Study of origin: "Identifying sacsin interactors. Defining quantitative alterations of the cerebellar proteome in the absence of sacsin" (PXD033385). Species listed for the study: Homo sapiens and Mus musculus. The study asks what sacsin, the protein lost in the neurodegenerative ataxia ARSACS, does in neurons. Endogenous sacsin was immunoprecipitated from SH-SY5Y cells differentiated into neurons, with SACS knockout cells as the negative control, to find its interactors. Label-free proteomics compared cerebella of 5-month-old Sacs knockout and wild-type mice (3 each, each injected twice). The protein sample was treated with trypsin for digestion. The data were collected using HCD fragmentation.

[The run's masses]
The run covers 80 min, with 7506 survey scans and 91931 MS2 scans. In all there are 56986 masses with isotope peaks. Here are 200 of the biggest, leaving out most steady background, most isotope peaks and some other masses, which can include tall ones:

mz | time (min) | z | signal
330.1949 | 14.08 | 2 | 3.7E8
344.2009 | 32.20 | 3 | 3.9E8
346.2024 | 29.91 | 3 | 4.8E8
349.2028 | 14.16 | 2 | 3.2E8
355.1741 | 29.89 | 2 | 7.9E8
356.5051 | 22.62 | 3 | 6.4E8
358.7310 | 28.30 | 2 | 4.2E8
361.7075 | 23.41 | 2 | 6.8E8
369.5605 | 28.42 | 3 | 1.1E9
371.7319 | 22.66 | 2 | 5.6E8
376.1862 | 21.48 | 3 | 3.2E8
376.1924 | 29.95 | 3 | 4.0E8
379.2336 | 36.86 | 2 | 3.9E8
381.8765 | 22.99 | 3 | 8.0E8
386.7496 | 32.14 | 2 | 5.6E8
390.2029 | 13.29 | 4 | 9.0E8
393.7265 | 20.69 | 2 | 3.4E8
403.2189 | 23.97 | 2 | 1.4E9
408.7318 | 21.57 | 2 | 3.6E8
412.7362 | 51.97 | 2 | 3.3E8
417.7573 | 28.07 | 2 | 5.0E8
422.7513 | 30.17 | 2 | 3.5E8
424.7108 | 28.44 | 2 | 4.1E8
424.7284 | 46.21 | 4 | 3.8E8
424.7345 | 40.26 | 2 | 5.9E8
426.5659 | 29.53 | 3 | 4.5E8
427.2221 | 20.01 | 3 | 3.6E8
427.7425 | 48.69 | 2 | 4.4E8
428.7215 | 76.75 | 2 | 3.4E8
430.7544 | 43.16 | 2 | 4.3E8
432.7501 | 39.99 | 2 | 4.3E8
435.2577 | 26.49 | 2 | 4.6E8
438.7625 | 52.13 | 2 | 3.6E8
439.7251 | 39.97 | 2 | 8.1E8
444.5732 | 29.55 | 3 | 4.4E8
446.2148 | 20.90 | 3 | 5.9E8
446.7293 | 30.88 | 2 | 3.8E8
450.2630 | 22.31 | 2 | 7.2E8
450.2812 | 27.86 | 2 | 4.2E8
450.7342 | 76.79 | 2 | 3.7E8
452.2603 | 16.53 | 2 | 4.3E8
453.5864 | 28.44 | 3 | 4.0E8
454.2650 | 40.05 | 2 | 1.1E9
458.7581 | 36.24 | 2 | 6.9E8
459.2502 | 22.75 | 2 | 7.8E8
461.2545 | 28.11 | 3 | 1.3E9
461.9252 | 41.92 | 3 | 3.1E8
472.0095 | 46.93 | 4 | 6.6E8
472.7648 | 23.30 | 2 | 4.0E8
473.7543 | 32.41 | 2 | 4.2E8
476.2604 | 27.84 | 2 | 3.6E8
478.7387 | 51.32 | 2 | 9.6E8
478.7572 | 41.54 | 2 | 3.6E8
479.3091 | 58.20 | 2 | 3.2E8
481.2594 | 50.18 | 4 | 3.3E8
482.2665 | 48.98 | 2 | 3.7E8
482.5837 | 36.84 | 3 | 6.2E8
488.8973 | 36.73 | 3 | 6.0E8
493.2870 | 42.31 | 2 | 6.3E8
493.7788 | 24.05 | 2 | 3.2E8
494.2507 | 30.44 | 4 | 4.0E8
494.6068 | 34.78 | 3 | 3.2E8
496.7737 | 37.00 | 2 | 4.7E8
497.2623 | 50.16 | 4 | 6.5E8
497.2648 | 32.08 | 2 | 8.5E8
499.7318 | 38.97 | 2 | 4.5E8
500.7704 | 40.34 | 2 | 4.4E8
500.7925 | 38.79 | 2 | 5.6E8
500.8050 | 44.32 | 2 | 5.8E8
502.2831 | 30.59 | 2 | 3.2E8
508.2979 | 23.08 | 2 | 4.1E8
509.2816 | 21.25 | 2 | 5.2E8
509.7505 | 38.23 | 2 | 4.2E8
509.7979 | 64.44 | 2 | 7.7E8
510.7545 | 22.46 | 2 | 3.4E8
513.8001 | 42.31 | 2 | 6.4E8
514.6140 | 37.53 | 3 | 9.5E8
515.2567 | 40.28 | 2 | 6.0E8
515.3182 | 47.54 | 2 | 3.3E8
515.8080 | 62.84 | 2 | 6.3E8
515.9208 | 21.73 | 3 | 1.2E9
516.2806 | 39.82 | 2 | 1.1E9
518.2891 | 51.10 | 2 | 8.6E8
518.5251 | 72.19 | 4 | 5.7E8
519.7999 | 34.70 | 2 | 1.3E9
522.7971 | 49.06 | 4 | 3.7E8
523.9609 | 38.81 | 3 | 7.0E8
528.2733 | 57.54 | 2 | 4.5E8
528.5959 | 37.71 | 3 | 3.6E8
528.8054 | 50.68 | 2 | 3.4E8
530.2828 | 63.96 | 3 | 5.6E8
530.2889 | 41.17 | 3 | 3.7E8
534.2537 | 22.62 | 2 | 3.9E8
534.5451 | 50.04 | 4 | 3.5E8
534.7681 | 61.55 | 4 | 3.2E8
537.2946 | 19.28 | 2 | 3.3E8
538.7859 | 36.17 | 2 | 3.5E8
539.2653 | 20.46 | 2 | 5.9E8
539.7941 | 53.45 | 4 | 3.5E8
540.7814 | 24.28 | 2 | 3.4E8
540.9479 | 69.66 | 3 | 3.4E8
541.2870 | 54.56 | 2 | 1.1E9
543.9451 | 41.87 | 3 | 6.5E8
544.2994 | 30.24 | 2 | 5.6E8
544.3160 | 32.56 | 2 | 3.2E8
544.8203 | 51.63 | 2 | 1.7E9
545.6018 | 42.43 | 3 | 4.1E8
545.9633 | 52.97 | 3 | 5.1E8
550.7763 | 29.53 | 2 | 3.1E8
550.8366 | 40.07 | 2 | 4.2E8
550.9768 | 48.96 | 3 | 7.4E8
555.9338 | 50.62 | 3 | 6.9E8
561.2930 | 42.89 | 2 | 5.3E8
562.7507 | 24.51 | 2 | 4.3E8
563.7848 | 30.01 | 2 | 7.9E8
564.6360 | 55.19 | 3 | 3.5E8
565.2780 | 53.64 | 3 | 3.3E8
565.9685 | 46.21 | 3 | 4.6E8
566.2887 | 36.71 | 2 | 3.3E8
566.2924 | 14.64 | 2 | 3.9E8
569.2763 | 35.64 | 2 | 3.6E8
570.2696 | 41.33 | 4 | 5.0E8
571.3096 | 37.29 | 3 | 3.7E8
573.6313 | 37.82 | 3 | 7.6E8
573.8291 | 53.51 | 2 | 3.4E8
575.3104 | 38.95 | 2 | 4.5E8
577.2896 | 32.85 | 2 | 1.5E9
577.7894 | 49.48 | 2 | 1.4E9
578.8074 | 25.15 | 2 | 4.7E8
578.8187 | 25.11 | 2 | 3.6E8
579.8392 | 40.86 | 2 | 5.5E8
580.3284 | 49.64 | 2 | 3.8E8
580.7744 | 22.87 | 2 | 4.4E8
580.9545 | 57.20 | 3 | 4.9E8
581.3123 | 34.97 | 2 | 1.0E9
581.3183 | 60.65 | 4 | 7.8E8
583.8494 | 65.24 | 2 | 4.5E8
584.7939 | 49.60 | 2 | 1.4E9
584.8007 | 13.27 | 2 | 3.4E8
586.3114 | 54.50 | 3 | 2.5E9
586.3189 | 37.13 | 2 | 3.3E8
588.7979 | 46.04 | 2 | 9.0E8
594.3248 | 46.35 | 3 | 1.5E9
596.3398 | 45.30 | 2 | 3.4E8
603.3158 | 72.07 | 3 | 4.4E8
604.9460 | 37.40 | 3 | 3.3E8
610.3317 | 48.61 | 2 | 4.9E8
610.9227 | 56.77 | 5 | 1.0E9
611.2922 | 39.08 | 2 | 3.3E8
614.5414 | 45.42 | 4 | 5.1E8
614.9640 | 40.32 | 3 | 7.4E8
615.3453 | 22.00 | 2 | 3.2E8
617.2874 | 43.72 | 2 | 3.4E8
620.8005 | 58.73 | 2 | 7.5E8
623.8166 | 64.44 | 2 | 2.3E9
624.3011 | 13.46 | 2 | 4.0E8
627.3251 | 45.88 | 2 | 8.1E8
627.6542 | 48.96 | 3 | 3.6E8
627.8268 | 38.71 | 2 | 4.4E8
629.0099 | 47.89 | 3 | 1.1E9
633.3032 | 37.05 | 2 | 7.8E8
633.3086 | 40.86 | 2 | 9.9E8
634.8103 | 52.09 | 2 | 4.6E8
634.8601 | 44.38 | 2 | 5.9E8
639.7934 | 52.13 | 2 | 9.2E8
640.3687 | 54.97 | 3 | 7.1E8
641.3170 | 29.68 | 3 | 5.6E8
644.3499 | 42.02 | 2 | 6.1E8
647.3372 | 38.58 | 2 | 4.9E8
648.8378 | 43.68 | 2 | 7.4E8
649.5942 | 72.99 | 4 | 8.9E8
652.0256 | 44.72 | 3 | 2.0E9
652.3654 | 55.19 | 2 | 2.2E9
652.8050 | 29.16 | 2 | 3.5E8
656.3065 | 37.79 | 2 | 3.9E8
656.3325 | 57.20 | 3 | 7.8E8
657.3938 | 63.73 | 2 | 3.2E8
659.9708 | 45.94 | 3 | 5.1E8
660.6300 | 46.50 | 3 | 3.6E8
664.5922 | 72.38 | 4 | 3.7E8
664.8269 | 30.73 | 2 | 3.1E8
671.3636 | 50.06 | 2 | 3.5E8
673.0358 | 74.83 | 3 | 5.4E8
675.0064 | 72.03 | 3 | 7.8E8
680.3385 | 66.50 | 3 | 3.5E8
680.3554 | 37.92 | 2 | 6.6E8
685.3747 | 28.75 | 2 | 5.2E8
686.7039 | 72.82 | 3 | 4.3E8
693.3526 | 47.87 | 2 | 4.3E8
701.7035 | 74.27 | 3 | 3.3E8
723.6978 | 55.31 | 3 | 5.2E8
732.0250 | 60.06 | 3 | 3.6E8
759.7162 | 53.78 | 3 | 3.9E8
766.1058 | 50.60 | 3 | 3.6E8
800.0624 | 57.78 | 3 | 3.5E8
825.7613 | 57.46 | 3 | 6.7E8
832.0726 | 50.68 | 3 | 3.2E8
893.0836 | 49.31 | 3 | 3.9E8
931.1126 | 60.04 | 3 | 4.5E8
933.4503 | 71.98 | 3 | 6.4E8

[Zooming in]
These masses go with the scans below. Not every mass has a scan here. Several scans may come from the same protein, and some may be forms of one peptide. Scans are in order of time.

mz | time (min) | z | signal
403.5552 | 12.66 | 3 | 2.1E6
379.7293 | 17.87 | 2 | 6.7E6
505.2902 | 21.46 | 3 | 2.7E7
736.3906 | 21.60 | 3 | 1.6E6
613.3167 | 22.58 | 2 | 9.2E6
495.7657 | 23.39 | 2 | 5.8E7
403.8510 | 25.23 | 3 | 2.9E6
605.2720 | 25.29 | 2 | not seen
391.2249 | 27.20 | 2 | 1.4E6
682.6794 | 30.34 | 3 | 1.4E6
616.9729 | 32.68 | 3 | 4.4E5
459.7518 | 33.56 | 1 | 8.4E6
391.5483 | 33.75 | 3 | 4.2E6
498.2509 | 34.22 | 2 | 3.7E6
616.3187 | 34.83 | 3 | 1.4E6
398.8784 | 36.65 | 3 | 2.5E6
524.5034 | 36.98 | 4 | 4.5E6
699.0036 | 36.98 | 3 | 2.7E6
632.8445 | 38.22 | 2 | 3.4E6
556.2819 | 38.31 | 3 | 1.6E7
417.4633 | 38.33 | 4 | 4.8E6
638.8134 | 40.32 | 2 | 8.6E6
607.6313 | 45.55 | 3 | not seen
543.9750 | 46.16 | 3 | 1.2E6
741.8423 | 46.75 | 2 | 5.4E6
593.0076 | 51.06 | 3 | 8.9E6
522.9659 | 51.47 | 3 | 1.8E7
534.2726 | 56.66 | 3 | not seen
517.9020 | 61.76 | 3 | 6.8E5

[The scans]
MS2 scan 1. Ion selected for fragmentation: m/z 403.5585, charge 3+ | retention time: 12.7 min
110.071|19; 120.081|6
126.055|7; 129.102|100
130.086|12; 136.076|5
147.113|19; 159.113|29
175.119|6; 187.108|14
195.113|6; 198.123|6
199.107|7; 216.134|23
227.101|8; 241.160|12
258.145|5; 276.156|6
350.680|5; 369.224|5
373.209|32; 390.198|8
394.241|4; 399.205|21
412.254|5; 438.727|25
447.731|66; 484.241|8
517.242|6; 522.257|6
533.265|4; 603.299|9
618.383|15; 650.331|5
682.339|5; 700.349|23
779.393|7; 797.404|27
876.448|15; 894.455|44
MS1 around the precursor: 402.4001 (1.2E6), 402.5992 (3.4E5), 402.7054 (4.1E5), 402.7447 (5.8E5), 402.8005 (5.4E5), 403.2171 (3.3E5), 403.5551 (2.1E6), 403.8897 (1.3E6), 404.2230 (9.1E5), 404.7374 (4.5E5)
Top hit: VSKPPPTEPEK (0.90)
Ion assignments:
129.102 → y1-H2O
130.086 → y1-NH3
147.113 → y1
159.113 → a2
187.108 → b2
195.113 → int(PP)
198.123 → int(SK-H2O)
199.107 → int(PT)
216.134 → int(SK)
227.101 → int(EP)
258.145 → y2-H2O
276.156 → y2
350.680 → y6++
373.209 → y3
390.198 → y7-H2O++
394.241 → b4-H2O
399.205 → y7++
412.254 → b4
438.727 → y8-H2O++
447.731 → y8++
484.241 → y4-H2O
522.257 → int(PPPTE)
603.299 → y5
682.339 → y6-H2O
700.349 → y6
779.393 → y7-H2O
797.404 → y7
876.448 → y8-H2O
894.455 → y8

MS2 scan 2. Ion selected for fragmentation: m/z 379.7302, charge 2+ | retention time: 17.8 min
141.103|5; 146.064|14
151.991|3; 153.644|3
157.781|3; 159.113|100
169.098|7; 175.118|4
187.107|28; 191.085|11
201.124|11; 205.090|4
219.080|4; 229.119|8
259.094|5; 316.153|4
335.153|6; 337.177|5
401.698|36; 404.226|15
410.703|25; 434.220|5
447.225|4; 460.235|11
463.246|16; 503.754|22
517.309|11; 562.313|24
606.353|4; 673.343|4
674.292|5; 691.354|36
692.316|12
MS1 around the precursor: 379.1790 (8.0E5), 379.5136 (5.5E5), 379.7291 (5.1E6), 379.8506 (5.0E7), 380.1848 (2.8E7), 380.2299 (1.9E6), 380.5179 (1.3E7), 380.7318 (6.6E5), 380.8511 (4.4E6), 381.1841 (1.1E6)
Top hit: no confident match

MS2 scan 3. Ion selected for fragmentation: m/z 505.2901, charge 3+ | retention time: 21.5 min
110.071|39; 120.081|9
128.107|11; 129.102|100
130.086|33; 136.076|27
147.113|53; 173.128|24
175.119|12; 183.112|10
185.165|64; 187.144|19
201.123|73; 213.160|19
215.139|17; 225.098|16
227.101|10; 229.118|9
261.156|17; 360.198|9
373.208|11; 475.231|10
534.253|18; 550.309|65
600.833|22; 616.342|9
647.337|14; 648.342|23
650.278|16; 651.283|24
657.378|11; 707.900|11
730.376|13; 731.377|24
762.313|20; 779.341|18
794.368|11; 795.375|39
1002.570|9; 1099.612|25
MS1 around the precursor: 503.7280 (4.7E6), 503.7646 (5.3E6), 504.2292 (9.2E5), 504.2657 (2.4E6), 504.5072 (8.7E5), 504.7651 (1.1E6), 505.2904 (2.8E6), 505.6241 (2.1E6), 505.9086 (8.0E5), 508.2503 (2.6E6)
Top hit: VTLTPEEEARLKK (0.99)
Ion assignments:
129.102 → y1-H2O
130.086 → y1-NH3
147.113 → y1
173.128 → a2
183.112 → b2-H2O
201.123 → b2
550.309 → y9++
600.833 → y10++
657.378 → y11++
707.900 → y12++
1002.570 → y8
1099.612 → y9

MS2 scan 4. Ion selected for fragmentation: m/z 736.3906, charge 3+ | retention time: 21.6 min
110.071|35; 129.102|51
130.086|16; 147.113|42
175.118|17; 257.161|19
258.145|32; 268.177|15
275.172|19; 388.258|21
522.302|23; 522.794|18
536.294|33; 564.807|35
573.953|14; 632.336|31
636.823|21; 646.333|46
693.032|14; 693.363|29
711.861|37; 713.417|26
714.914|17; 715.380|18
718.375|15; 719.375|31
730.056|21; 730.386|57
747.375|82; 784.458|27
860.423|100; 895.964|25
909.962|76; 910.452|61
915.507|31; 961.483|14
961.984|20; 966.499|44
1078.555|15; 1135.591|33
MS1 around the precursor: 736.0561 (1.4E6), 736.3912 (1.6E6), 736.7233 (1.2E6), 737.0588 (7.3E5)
Top hit: KRPHASVGTHGYMAPEVLQK isolated at M+1 (0.99)
Ion assignments:
110.071 → imm H
129.102 → y1-H2O
130.086 → y1-NH3
147.113 → y1
257.161 → y2-H2O
258.145 → y2-NH3
268.177 → b2-NH3
275.172 → y2
388.258 → y3
536.294 → b10++
564.807 → b11++
636.823 → y11++
646.333 → b12++
693.363 → y19+++
711.861 → b13++
713.417 → y6
730.056 → parent-H2O+++
730.386 → parent-NH3+++
747.375 → b14++
784.458 → y7
860.423 → b16++
909.962 → b17++
915.507 → y8
961.483 → y18++
961.984 → y18++ isotope
966.499 → b18++
1078.555 → y9
1135.591 → y10

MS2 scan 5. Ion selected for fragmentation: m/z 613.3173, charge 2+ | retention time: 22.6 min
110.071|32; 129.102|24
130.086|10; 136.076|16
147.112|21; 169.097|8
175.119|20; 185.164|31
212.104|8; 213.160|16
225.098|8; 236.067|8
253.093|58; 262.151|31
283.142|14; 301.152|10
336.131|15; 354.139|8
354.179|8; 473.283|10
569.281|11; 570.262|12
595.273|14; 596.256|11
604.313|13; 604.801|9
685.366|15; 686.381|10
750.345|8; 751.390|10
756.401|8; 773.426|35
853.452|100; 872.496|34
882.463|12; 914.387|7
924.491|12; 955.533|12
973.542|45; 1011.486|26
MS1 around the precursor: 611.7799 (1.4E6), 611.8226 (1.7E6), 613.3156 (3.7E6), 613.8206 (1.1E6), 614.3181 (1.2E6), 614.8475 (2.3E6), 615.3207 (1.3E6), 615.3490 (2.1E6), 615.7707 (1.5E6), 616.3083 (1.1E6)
Top hit: DHTVSGNGLGIR (0.90)
Ion assignments:
110.071 → imm H
175.119 → y1
225.098 → a2
253.093 → b2
336.131 → b3-H2O
354.139 → b3
604.313 → parent-H2O++
604.801 → parent-NH3++
756.401 → y8-NH3
773.426 → y8
872.496 → y9
955.533 → y10-H2O
973.542 → y10

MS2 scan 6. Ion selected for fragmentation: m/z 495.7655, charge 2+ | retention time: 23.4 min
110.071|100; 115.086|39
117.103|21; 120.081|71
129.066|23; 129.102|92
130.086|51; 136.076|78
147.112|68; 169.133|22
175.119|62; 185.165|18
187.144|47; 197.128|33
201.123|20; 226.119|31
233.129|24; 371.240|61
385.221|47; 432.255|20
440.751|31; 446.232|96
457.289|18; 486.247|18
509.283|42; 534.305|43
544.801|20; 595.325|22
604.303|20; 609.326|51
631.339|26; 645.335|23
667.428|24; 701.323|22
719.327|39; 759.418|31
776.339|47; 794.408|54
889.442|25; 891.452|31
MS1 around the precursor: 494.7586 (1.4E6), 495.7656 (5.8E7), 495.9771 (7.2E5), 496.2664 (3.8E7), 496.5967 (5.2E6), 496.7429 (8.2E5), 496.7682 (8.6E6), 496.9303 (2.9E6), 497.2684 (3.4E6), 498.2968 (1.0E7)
Top hit: VPYQELGGK (0.99)
Ion assignments:
129.102 → y1-H2O
130.086 → y1-NH3
136.076 → imm Y
147.112 → y1
169.133 → a2
197.128 → b2
446.232 → y8++
631.339 → y6
794.408 → y7
891.452 → y8

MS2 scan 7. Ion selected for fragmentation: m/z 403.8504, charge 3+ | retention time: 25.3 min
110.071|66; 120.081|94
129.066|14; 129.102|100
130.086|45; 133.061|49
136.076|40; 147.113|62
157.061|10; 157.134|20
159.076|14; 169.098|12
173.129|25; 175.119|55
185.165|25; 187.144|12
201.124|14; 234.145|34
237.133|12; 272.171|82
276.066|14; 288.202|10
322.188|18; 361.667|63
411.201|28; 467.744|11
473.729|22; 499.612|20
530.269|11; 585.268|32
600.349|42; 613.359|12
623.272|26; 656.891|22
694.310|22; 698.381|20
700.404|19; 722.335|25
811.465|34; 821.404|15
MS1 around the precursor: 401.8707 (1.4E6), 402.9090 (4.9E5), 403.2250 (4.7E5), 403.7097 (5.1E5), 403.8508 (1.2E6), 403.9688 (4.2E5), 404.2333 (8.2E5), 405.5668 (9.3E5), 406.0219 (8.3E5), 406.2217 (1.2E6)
Top hit: DC(cam)IVHGYMSK (0.99)
Ion assignments:
110.071 → imm H
129.102 → y1-H2O
130.086 → y1-NH3
136.076 → imm Y
147.113 → y1
234.145 → y2
276.066 → b2
361.667 → y6++
411.201 → y7++
467.744 → y8++
585.268 → y5
722.335 → y6
821.404 → y7

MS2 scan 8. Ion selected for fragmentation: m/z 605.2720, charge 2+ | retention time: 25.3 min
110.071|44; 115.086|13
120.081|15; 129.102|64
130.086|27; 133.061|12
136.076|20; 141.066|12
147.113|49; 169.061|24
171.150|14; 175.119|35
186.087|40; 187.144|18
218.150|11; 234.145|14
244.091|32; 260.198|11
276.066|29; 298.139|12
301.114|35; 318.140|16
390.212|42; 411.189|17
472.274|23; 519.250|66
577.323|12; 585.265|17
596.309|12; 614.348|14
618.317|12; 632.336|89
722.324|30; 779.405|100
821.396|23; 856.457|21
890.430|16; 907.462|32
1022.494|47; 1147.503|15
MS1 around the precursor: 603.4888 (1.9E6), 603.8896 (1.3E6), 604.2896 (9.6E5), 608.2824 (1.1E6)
The same neutral mass as scan 7, in a different charge state and at about the same time. The peaks in common include that scan's b2, y1, y2, y5, y6 and y7.
Top hit: DC(cam)IVHGYMSK (0.99)
Ion assignments:
110.071 → imm H
129.102 → y1-H2O
130.086 → y1-NH3
136.076 → imm Y
147.113 → y1
234.145 → y2
276.066 → b2
585.265 → y5
722.324 → y6
821.396 → y7

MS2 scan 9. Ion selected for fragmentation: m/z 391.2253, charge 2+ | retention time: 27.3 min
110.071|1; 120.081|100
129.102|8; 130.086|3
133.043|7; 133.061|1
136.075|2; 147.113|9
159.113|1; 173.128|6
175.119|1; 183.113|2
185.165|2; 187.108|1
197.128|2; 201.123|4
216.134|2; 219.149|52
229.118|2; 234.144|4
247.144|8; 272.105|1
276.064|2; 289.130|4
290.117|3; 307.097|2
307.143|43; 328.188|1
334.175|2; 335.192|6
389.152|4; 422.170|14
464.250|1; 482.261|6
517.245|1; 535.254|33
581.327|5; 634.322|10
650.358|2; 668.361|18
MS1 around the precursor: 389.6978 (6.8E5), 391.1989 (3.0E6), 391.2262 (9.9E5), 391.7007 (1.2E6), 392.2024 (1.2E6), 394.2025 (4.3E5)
Top hit: ISVFTSK (0.99)
Ion assignments:
120.081 → imm F
129.102 → y1-H2O
130.086 → y1-NH3
147.113 → y1
159.113 → int(SV-CO)
173.128 → a2
183.113 → b2-H2O
187.108 → int(SV)
201.123 → b2
216.134 → y2-H2O
219.149 → int(VF-CO)
234.144 → y2
247.144 → int(VF)
334.175 → int(SVF)
335.192 → y3
464.250 → y4-H2O
482.261 → y4
581.327 → y5
668.361 → y6

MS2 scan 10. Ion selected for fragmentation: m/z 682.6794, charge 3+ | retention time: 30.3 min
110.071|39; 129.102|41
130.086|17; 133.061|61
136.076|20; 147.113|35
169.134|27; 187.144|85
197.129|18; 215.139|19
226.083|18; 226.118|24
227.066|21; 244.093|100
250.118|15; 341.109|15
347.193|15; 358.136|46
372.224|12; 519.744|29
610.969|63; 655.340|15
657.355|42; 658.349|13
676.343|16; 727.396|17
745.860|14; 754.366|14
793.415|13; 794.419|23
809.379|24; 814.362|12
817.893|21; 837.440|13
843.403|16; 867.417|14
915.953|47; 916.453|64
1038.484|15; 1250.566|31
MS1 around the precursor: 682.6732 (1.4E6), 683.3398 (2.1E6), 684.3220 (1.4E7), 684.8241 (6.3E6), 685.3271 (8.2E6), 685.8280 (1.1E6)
Top hit: TLPVQQKPDC(cam)RPYWEK isolated at M+1 (0.90)
Ion assignments:
129.102 → y1-H2O
130.086 → y1-NH3
136.076 → imm Y
147.113 → y1
187.144 → a2
197.129 → b2-H2O
215.139 → b2
519.744 → y7++
610.969 → y14+++
676.343 → parent-H2O+++
809.379 → y12-NH3++
817.893 → y12++
867.417 → y13++
915.953 → y14++
916.453 → y14++ isotope
1038.484 → y7
1250.566 → y9

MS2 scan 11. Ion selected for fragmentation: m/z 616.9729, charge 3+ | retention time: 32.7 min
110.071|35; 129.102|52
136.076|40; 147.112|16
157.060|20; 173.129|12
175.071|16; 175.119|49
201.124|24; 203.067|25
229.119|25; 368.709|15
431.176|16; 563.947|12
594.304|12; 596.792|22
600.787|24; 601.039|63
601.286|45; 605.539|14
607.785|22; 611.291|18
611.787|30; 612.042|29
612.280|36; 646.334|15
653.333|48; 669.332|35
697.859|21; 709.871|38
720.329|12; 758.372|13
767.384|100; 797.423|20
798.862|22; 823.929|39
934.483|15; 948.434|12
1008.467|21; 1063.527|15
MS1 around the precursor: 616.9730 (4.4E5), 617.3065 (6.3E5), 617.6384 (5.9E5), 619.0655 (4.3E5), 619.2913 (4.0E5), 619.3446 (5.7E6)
Top hit: SDIDLLEEHKHELDR (0.99)
Ion assignments:
110.071 → imm H
175.071 → a2
175.119 → y1
201.124 → int(DI-CO)
203.067 → b2
229.119 → int(DI)
431.176 → b4
596.792 → y9++
611.291 → parent-NH3+++
653.333 → y10++
669.332 → y5
709.871 → y11++
758.372 → y12-H2O++
767.384 → y12++
797.423 → y6
823.929 → y13++
934.483 → y7
1063.527 → y8

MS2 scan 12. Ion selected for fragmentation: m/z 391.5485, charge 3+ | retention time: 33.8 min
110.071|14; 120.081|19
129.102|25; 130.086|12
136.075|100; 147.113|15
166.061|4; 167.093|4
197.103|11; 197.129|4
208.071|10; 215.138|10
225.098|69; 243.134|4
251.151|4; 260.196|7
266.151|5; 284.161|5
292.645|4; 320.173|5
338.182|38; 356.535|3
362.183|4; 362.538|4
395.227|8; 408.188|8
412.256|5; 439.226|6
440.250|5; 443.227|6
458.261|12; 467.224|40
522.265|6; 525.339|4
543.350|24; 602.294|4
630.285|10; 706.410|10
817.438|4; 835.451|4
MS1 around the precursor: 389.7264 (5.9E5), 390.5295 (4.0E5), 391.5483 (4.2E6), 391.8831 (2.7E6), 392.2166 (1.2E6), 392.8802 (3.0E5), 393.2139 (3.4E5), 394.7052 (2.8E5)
Top hit: SHLEYLST(-h2o)LK (0.60); SHLEYLS(-h2o)TLK (0.30)
These differ only in where the modification sits.
Ion assignments (best match):
110.071 → imm H
129.102 → y1-H2O
130.086 → y1-NH3
136.075 → imm Y
147.113 → y1
197.103 → a2
197.129 → int(T(-h2o)L)
215.138 → int(LE-CO)
225.098 → b2
243.134 → int(LE)
251.151 → int(HL)
260.196 → y2
266.151 → int(LST(-h2o)-H2O)
284.161 → int(LST(-h2o))
320.173 → b3-H2O
338.182 → b3
362.538 → y9+++
412.256 → y4-H2O
439.226 → a4
467.224 → b4
525.339 → y5-H2O
543.350 → y5
602.294 → a5
630.285 → b5
706.410 → y6
817.438 → y7-H2O
835.451 → y7

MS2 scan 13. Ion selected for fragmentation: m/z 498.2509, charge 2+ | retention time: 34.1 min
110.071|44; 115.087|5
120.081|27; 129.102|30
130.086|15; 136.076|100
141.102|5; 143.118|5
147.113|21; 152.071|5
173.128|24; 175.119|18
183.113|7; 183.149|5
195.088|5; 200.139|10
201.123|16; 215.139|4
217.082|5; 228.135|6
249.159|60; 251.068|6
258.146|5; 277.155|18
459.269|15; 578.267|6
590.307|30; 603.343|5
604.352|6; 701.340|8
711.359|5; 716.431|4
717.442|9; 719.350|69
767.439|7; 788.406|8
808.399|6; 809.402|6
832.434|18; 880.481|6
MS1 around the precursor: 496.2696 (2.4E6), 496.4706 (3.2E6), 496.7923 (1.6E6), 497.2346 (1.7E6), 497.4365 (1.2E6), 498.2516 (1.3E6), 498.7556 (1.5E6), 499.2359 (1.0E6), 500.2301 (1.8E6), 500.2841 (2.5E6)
Top hit: YLEMGINR (0.99)
Ion assignments:
136.076 → imm Y
175.119 → y1
200.139 → int(IN-CO)
228.135 → int(IN)
249.159 → a2
277.155 → b2
459.269 → y4
590.307 → y5
701.340 → y6-H2O
719.350 → y6
832.434 → y7

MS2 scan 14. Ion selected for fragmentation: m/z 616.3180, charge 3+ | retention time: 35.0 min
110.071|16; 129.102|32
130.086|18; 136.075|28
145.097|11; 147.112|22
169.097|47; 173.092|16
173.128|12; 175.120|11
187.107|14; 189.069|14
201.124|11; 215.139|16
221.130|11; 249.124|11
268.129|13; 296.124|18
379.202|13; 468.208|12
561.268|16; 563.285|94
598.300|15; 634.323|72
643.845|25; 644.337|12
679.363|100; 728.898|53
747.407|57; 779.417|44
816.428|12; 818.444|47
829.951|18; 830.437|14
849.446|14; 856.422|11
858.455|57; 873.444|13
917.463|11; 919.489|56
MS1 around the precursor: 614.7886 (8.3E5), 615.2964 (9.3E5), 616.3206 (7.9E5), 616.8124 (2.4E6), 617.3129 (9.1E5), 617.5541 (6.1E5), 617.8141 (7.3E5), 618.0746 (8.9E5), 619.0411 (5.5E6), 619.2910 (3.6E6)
Top hit: MGTTVATNALLERQGER (0.90)
Ion assignments:
175.120 → y1
189.069 → b2
561.268 → b6
643.845 → y11++
679.363 → y12++
728.898 → y13++
779.417 → y14++
829.951 → y15++
849.446 → y16-H2O++
858.455 → y16++

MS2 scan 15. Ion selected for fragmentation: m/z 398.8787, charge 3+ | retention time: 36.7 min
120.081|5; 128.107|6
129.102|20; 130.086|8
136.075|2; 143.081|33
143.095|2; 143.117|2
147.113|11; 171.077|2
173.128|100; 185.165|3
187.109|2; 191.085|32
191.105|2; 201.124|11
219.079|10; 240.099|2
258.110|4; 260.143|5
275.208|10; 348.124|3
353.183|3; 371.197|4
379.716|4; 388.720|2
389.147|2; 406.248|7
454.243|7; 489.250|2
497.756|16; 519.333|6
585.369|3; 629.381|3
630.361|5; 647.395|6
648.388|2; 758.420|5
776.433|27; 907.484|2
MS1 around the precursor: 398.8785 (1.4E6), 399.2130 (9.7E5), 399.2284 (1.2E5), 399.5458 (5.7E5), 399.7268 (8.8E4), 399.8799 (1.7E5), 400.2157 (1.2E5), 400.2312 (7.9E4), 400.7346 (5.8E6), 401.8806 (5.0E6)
Top hit: SISMEQLMKK (0.99)
Ion assignments:
129.102 → y1-H2O
130.086 → y1-NH3
147.113 → y1
173.128 → a2
191.085 → int(SM-CO)
201.124 → b2
219.079 → int(SM)
240.099 → int(EQ-H2O)
258.110 → int(EQ)
260.143 → int(MK)
275.208 → y2
348.124 → int(SME)
379.716 → y6-H2O++
388.720 → y6++
389.147 → int(MEQ)
406.248 → y3
454.243 → y7++
497.756 → y8++
519.333 → y4
630.361 → y5-NH3
647.395 → y5
758.420 → y6-H2O
776.433 → y6

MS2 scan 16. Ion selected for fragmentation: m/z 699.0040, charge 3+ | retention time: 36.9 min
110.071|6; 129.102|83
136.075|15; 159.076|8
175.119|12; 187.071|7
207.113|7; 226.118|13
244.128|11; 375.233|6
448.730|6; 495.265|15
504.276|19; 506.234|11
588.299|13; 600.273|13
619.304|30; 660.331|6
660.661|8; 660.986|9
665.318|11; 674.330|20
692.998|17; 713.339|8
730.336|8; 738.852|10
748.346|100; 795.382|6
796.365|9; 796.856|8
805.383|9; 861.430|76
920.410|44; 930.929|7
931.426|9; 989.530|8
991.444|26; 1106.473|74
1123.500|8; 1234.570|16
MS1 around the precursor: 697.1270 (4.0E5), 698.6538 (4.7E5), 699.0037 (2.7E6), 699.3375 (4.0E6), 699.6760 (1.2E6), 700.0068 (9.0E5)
Top hit: DAYRPTTDADKIEDEVTR (0.99)
Ion assignments:
136.075 → imm Y
159.076 → a2
175.119 → y1
187.071 → b2
244.128 → y4-NH3++
375.233 → y3
495.265 → y8++
504.276 → y4
506.234 → b4
588.299 → y10++
619.304 → y5
660.661 → y17+++
665.318 → b12-H2O++
674.330 → b12++
692.998 → parent-H2O+++
730.336 → y6-H2O
738.852 → b13++
748.346 → y6
795.382 → y14++
796.365 → b14++
805.383 → b7
861.430 → y7
920.410 → b8
989.530 → y8
991.444 → b9
1106.473 → b10
1234.570 → b11

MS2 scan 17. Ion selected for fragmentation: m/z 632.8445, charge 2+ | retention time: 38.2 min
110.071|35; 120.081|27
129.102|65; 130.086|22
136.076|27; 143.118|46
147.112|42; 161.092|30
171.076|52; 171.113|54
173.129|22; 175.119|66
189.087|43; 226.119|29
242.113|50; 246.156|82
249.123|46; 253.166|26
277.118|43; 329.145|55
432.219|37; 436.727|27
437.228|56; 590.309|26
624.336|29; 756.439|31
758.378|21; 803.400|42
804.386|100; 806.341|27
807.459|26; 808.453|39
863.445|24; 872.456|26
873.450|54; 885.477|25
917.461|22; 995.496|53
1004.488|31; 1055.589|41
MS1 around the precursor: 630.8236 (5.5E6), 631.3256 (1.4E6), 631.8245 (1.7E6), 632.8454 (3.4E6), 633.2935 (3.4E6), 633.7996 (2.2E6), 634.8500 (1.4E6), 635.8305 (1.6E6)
Top hit: LRYLEMGINR (0.90)
Ion assignments:
136.076 → imm Y
175.119 → y1
253.166 → b2-NH3
590.309 → y5
624.336 → parent-NH3++
863.445 → b7
995.496 → y8

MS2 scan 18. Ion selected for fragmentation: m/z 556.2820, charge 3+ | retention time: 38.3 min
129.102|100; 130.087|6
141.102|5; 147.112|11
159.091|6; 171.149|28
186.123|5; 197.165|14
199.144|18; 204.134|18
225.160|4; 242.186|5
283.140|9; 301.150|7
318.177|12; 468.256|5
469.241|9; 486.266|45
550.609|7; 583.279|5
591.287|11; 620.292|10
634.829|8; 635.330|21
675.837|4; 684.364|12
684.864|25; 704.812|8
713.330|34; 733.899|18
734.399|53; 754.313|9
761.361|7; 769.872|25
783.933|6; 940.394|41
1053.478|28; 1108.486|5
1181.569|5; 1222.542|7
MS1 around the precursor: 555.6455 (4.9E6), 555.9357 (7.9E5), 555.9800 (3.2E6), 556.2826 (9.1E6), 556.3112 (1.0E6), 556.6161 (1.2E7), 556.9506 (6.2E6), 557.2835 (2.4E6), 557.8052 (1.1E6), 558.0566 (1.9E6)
Top hit: KLWGDRYFDPANGK (0.99)
Ion assignments:
129.102 → y1-H2O
130.087 → y1-NH3
147.112 → y1
159.091 → imm W
186.123 → y2-H2O
204.134 → y2
225.160 → b2-NH3
242.186 → b2
283.140 → int(PAN)
301.150 → y6++
318.177 → y3
468.256 → b4-NH3
469.241 → y5-NH3
486.266 → y5
550.609 → parent-NH3+++
591.287 → b9++
620.292 → y11++
704.812 → y12-NH3++
713.330 → y12++
761.361 → y13-NH3++
769.872 → y13++
1181.569 → b9
1222.542 → y11-NH3

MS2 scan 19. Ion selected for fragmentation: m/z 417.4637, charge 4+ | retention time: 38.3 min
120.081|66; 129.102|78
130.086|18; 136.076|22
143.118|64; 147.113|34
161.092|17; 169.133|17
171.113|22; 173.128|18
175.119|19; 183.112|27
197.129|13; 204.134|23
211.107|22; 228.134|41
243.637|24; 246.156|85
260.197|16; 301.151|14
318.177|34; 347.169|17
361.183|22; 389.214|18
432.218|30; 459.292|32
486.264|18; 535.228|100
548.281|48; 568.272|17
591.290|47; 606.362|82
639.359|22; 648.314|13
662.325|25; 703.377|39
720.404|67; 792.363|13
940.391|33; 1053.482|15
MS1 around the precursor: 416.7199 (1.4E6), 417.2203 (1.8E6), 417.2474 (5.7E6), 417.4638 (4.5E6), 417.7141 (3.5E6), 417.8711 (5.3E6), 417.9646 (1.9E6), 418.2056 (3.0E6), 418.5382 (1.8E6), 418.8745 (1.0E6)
Same neutral mass as scan 18, at another charge and at about the same time. Shared peaks include that scan's b9++, y1, y2, y3, y5 and y6++.
Top hit: KLWGDRYFDPANGK (0.90)
Ion assignments:
120.081 → imm F
129.102 → y1-H2O
130.086 → y1-NH3
136.076 → imm Y
147.113 → y1
204.134 → y2
243.637 → y5++
301.151 → y6++
318.177 → y3
389.214 → y4
486.264 → y5
591.290 → b9++

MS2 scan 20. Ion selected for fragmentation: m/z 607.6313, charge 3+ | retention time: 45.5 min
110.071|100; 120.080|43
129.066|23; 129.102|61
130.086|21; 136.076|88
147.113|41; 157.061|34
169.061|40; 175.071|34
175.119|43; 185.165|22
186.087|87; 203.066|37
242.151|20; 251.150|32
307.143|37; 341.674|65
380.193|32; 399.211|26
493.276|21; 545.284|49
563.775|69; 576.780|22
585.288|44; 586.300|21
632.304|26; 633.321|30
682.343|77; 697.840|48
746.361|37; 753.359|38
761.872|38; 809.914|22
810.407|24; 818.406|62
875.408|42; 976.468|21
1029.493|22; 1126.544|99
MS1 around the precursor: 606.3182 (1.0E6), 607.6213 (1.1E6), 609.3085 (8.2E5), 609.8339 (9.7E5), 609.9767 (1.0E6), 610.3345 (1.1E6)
Top hit: GQLQELSTRWDTVC(cam)K (0.90)
Ion assignments:
129.102 → y1-H2O
130.086 → y1-NH3
147.113 → y1
169.061 → b2-NH3
186.087 → b2
307.143 → y2
576.780 → y9++
633.321 → y10++
697.840 → y11++
753.359 → y12-NH3++
761.872 → y12++
818.406 → y13++

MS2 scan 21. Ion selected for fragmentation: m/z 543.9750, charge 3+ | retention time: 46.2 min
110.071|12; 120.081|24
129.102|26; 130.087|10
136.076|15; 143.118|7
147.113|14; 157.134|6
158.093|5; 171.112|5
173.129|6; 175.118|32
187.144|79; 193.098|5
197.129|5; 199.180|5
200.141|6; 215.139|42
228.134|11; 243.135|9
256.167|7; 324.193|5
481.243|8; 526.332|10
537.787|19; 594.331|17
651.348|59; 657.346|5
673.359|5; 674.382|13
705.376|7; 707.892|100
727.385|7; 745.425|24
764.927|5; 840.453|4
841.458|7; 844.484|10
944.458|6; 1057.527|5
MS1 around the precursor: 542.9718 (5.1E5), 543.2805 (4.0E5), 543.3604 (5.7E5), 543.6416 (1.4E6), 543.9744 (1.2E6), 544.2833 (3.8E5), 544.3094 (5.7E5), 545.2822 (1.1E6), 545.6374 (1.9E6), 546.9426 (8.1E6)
Top hit: TLINILTERSNAQR isolated at M+1 (0.90)
Ion assignments:
158.093 → y1-NH3
175.118 → y1
187.144 → a2
197.129 → b2-H2O
200.141 → int(IN-CO)
215.139 → b2
228.134 → int(IN)
481.243 → y8++
537.787 → y9++
594.331 → y10++
651.348 → y11++
707.892 → y12++
944.458 → y8-NH3
1057.527 → y9-NH3

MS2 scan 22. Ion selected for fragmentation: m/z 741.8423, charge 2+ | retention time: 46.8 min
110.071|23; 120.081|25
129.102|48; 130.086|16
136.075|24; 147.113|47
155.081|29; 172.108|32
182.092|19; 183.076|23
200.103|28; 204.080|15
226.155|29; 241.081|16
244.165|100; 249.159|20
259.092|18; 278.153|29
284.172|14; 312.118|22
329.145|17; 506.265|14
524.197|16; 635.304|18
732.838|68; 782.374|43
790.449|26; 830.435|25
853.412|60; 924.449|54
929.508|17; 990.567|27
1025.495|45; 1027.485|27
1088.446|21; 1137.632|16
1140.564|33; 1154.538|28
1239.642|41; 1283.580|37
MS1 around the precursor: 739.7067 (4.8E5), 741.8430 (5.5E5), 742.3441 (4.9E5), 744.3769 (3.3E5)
Top hit: QAEETAAFEEVMK (0.99)
Ion assignments:
120.081 → imm F
129.102 → y1-H2O
130.086 → y1-NH3
147.113 → y1
172.108 → a2
182.092 → b2-H2O
183.076 → b2-NH3
200.103 → b2
241.081 → int(EE-H2O)
259.092 → int(EE)
278.153 → y2
312.118 → b3-NH3
329.145 → b3
506.265 → y4
635.304 → y5
732.838 → parent-H2O++
782.374 → y6
853.412 → y7
924.449 → y8
1025.495 → y9
1088.446 → b10-H2O
1154.538 → y10
1283.580 → y11

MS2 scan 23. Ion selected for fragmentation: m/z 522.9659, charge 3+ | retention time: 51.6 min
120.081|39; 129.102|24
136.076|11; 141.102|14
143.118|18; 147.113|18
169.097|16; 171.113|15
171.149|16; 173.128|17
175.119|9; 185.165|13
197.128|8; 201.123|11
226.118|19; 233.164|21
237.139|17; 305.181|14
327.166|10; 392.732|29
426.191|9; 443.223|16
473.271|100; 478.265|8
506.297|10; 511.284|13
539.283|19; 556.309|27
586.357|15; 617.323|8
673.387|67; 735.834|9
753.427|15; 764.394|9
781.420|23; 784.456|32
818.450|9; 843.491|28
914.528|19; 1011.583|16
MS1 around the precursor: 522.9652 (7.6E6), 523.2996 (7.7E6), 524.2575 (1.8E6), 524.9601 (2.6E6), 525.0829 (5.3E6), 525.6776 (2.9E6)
Top hit: LGASNLPAGISLPASAK (0.99)
Ion assignments:
129.102 → y1-H2O
141.102 → int(PA-CO)
143.118 → a2
147.113 → y1
169.097 → int(PA)
171.113 → b2
201.123 → y2-NH3
226.118 → int(PAG)
237.139 → y5++
305.181 → y3
327.166 → int(PASA)
443.223 → b5
473.271 → y5
506.297 → y11++
539.283 → b6-NH3
556.309 → b6
586.357 → y6
673.387 → y7
753.427 → a9
764.394 → b9-NH3
781.420 → b9
843.491 → y9
914.528 → y10
1011.583 → y11

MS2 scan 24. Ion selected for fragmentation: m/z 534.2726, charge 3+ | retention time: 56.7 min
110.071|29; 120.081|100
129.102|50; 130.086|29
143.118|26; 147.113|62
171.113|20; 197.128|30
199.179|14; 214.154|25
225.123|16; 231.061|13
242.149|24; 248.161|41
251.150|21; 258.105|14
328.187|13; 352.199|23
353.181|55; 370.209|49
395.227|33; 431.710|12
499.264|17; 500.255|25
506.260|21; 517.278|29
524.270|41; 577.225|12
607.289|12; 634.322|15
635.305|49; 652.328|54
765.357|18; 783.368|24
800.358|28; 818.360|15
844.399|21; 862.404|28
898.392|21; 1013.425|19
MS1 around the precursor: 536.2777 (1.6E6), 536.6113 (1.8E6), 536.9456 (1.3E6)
Top hit: KTFEQALTGAFMSAV (0.85)
Ion assignments:
120.081 → imm F
171.113 → y2-H2O
353.181 → b6++
506.260 → b4
524.270 → b10++
607.289 → y6-H2O
634.322 → b5
765.357 → y8-H2O
783.368 → y8

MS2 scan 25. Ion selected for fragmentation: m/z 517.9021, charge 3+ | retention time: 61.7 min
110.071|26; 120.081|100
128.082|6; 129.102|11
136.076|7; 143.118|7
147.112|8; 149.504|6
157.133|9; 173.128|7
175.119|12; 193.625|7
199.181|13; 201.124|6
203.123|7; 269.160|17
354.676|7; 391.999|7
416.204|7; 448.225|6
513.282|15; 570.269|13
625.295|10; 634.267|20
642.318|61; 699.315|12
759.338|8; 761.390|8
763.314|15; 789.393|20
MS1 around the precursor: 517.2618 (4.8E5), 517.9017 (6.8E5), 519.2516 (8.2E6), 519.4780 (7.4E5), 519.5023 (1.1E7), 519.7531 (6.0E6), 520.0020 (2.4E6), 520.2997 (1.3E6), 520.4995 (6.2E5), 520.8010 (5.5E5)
Top hit: QRIDEFESMM(ox)HL (0.70); QRIDEFESM(ox)MHL (0.30)
These differ only in where the modification sits.
Ion assignments (best match):
110.071 → imm H
120.081 → imm F
269.160 → y2
416.204 → y3
513.282 → b4
570.269 → y5-CH4SO
625.295 → b5-NH3
634.267 → y5
642.318 → b5
699.315 → y6-CH4SO
763.314 → y6
789.393 → b6

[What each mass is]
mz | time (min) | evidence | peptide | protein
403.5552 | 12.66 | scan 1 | VSKPPPTEPEK | Pclo
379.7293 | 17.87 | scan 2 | unlabelled | -
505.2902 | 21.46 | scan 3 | VTLTPEEEARLKK | Ldha
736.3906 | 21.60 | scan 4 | KRPHASVGTHGYMAPEVLQK isolated at M+1 | Grk2
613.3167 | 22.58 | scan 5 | DHTVSGNGLGIR | Pclo
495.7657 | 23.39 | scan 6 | VPYQELGGK | SYT2
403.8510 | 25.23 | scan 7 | DC(cam)IVHGYMSK | Grk2
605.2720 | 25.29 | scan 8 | DC(cam)IVHGYMSK | Grk2
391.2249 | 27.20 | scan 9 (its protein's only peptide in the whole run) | ISVFTSK | Rims2 (rests on one peptide)
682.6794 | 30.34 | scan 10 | TLPVQQKPDC(cam)RPYWEK isolated at M+1 | Fto
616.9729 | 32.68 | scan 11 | SDIDLLEEHKHELDR | Daam1
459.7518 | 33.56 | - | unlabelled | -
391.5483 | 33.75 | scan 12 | SHLEYLST(-h2o)LK (site uncertain) | Slc3a2
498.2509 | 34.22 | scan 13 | YLEMGINR | Pclo
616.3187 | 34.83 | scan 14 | MGTTVATNALLERQGER | Oplah
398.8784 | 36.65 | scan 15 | SISMEQLMKK | Pclo
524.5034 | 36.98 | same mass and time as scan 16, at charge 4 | DAYRPTTDADKIEDEVTR | Macf1
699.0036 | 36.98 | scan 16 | DAYRPTTDADKIEDEVTR | Macf1
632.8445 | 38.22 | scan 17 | LRYLEMGINR | Pclo
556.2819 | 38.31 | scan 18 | KLWGDRYFDPANGK | Eef2
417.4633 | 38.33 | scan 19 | KLWGDRYFDPANGK | Eef2
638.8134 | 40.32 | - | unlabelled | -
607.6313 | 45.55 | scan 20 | GQLQELSTRWDTVC(cam)K | Macf1
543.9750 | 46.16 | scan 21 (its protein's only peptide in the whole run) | TLINILTERSNAQR isolated at M+1 | Anxa3 (rests on one peptide)
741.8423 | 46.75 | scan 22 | QAEETAAFEEVMK | Crtc1
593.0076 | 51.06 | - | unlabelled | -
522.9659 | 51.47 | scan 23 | LGASNLPAGISLPASAK | Slc3a2
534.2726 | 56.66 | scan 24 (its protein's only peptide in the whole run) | KTFEQALTGAFMSAV | TRRAP (rests on one peptide)
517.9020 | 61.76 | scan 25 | QRIDEFESMM(ox)HL (site uncertain) | Ermn

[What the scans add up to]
- Scans 1, 5, 13, 15 and 17: 5 peptides of Protein piccolo (Pclo, Q9QYX7). These scans cover residues 970-980, 3726-3735, 4433-4444 and 4704-4713 of its 5068 residues.
- Scans 4, 7 and 8: 2 peptides of Beta-adrenergic receptor kinase 1 (Grk2, Q99MK8). These scans cover residues 345-364 and 558-567 of its 689 residues.
- Scans 12 and 23: 2 peptides of Amino acid transporter heavy chain SLC3A2 (Slc3a2, P10852). These scans cover residues 139-148 and 471-487 of its 526 residues.
- Scans 16 and 20: 2 peptides of Microtubule-actin cross-linking factor 1, isoforms 1/2/3/4 (Macf1, Q9QXZ0). These scans cover residues 6697-6711 and 7071-7088 of its 7354 residues.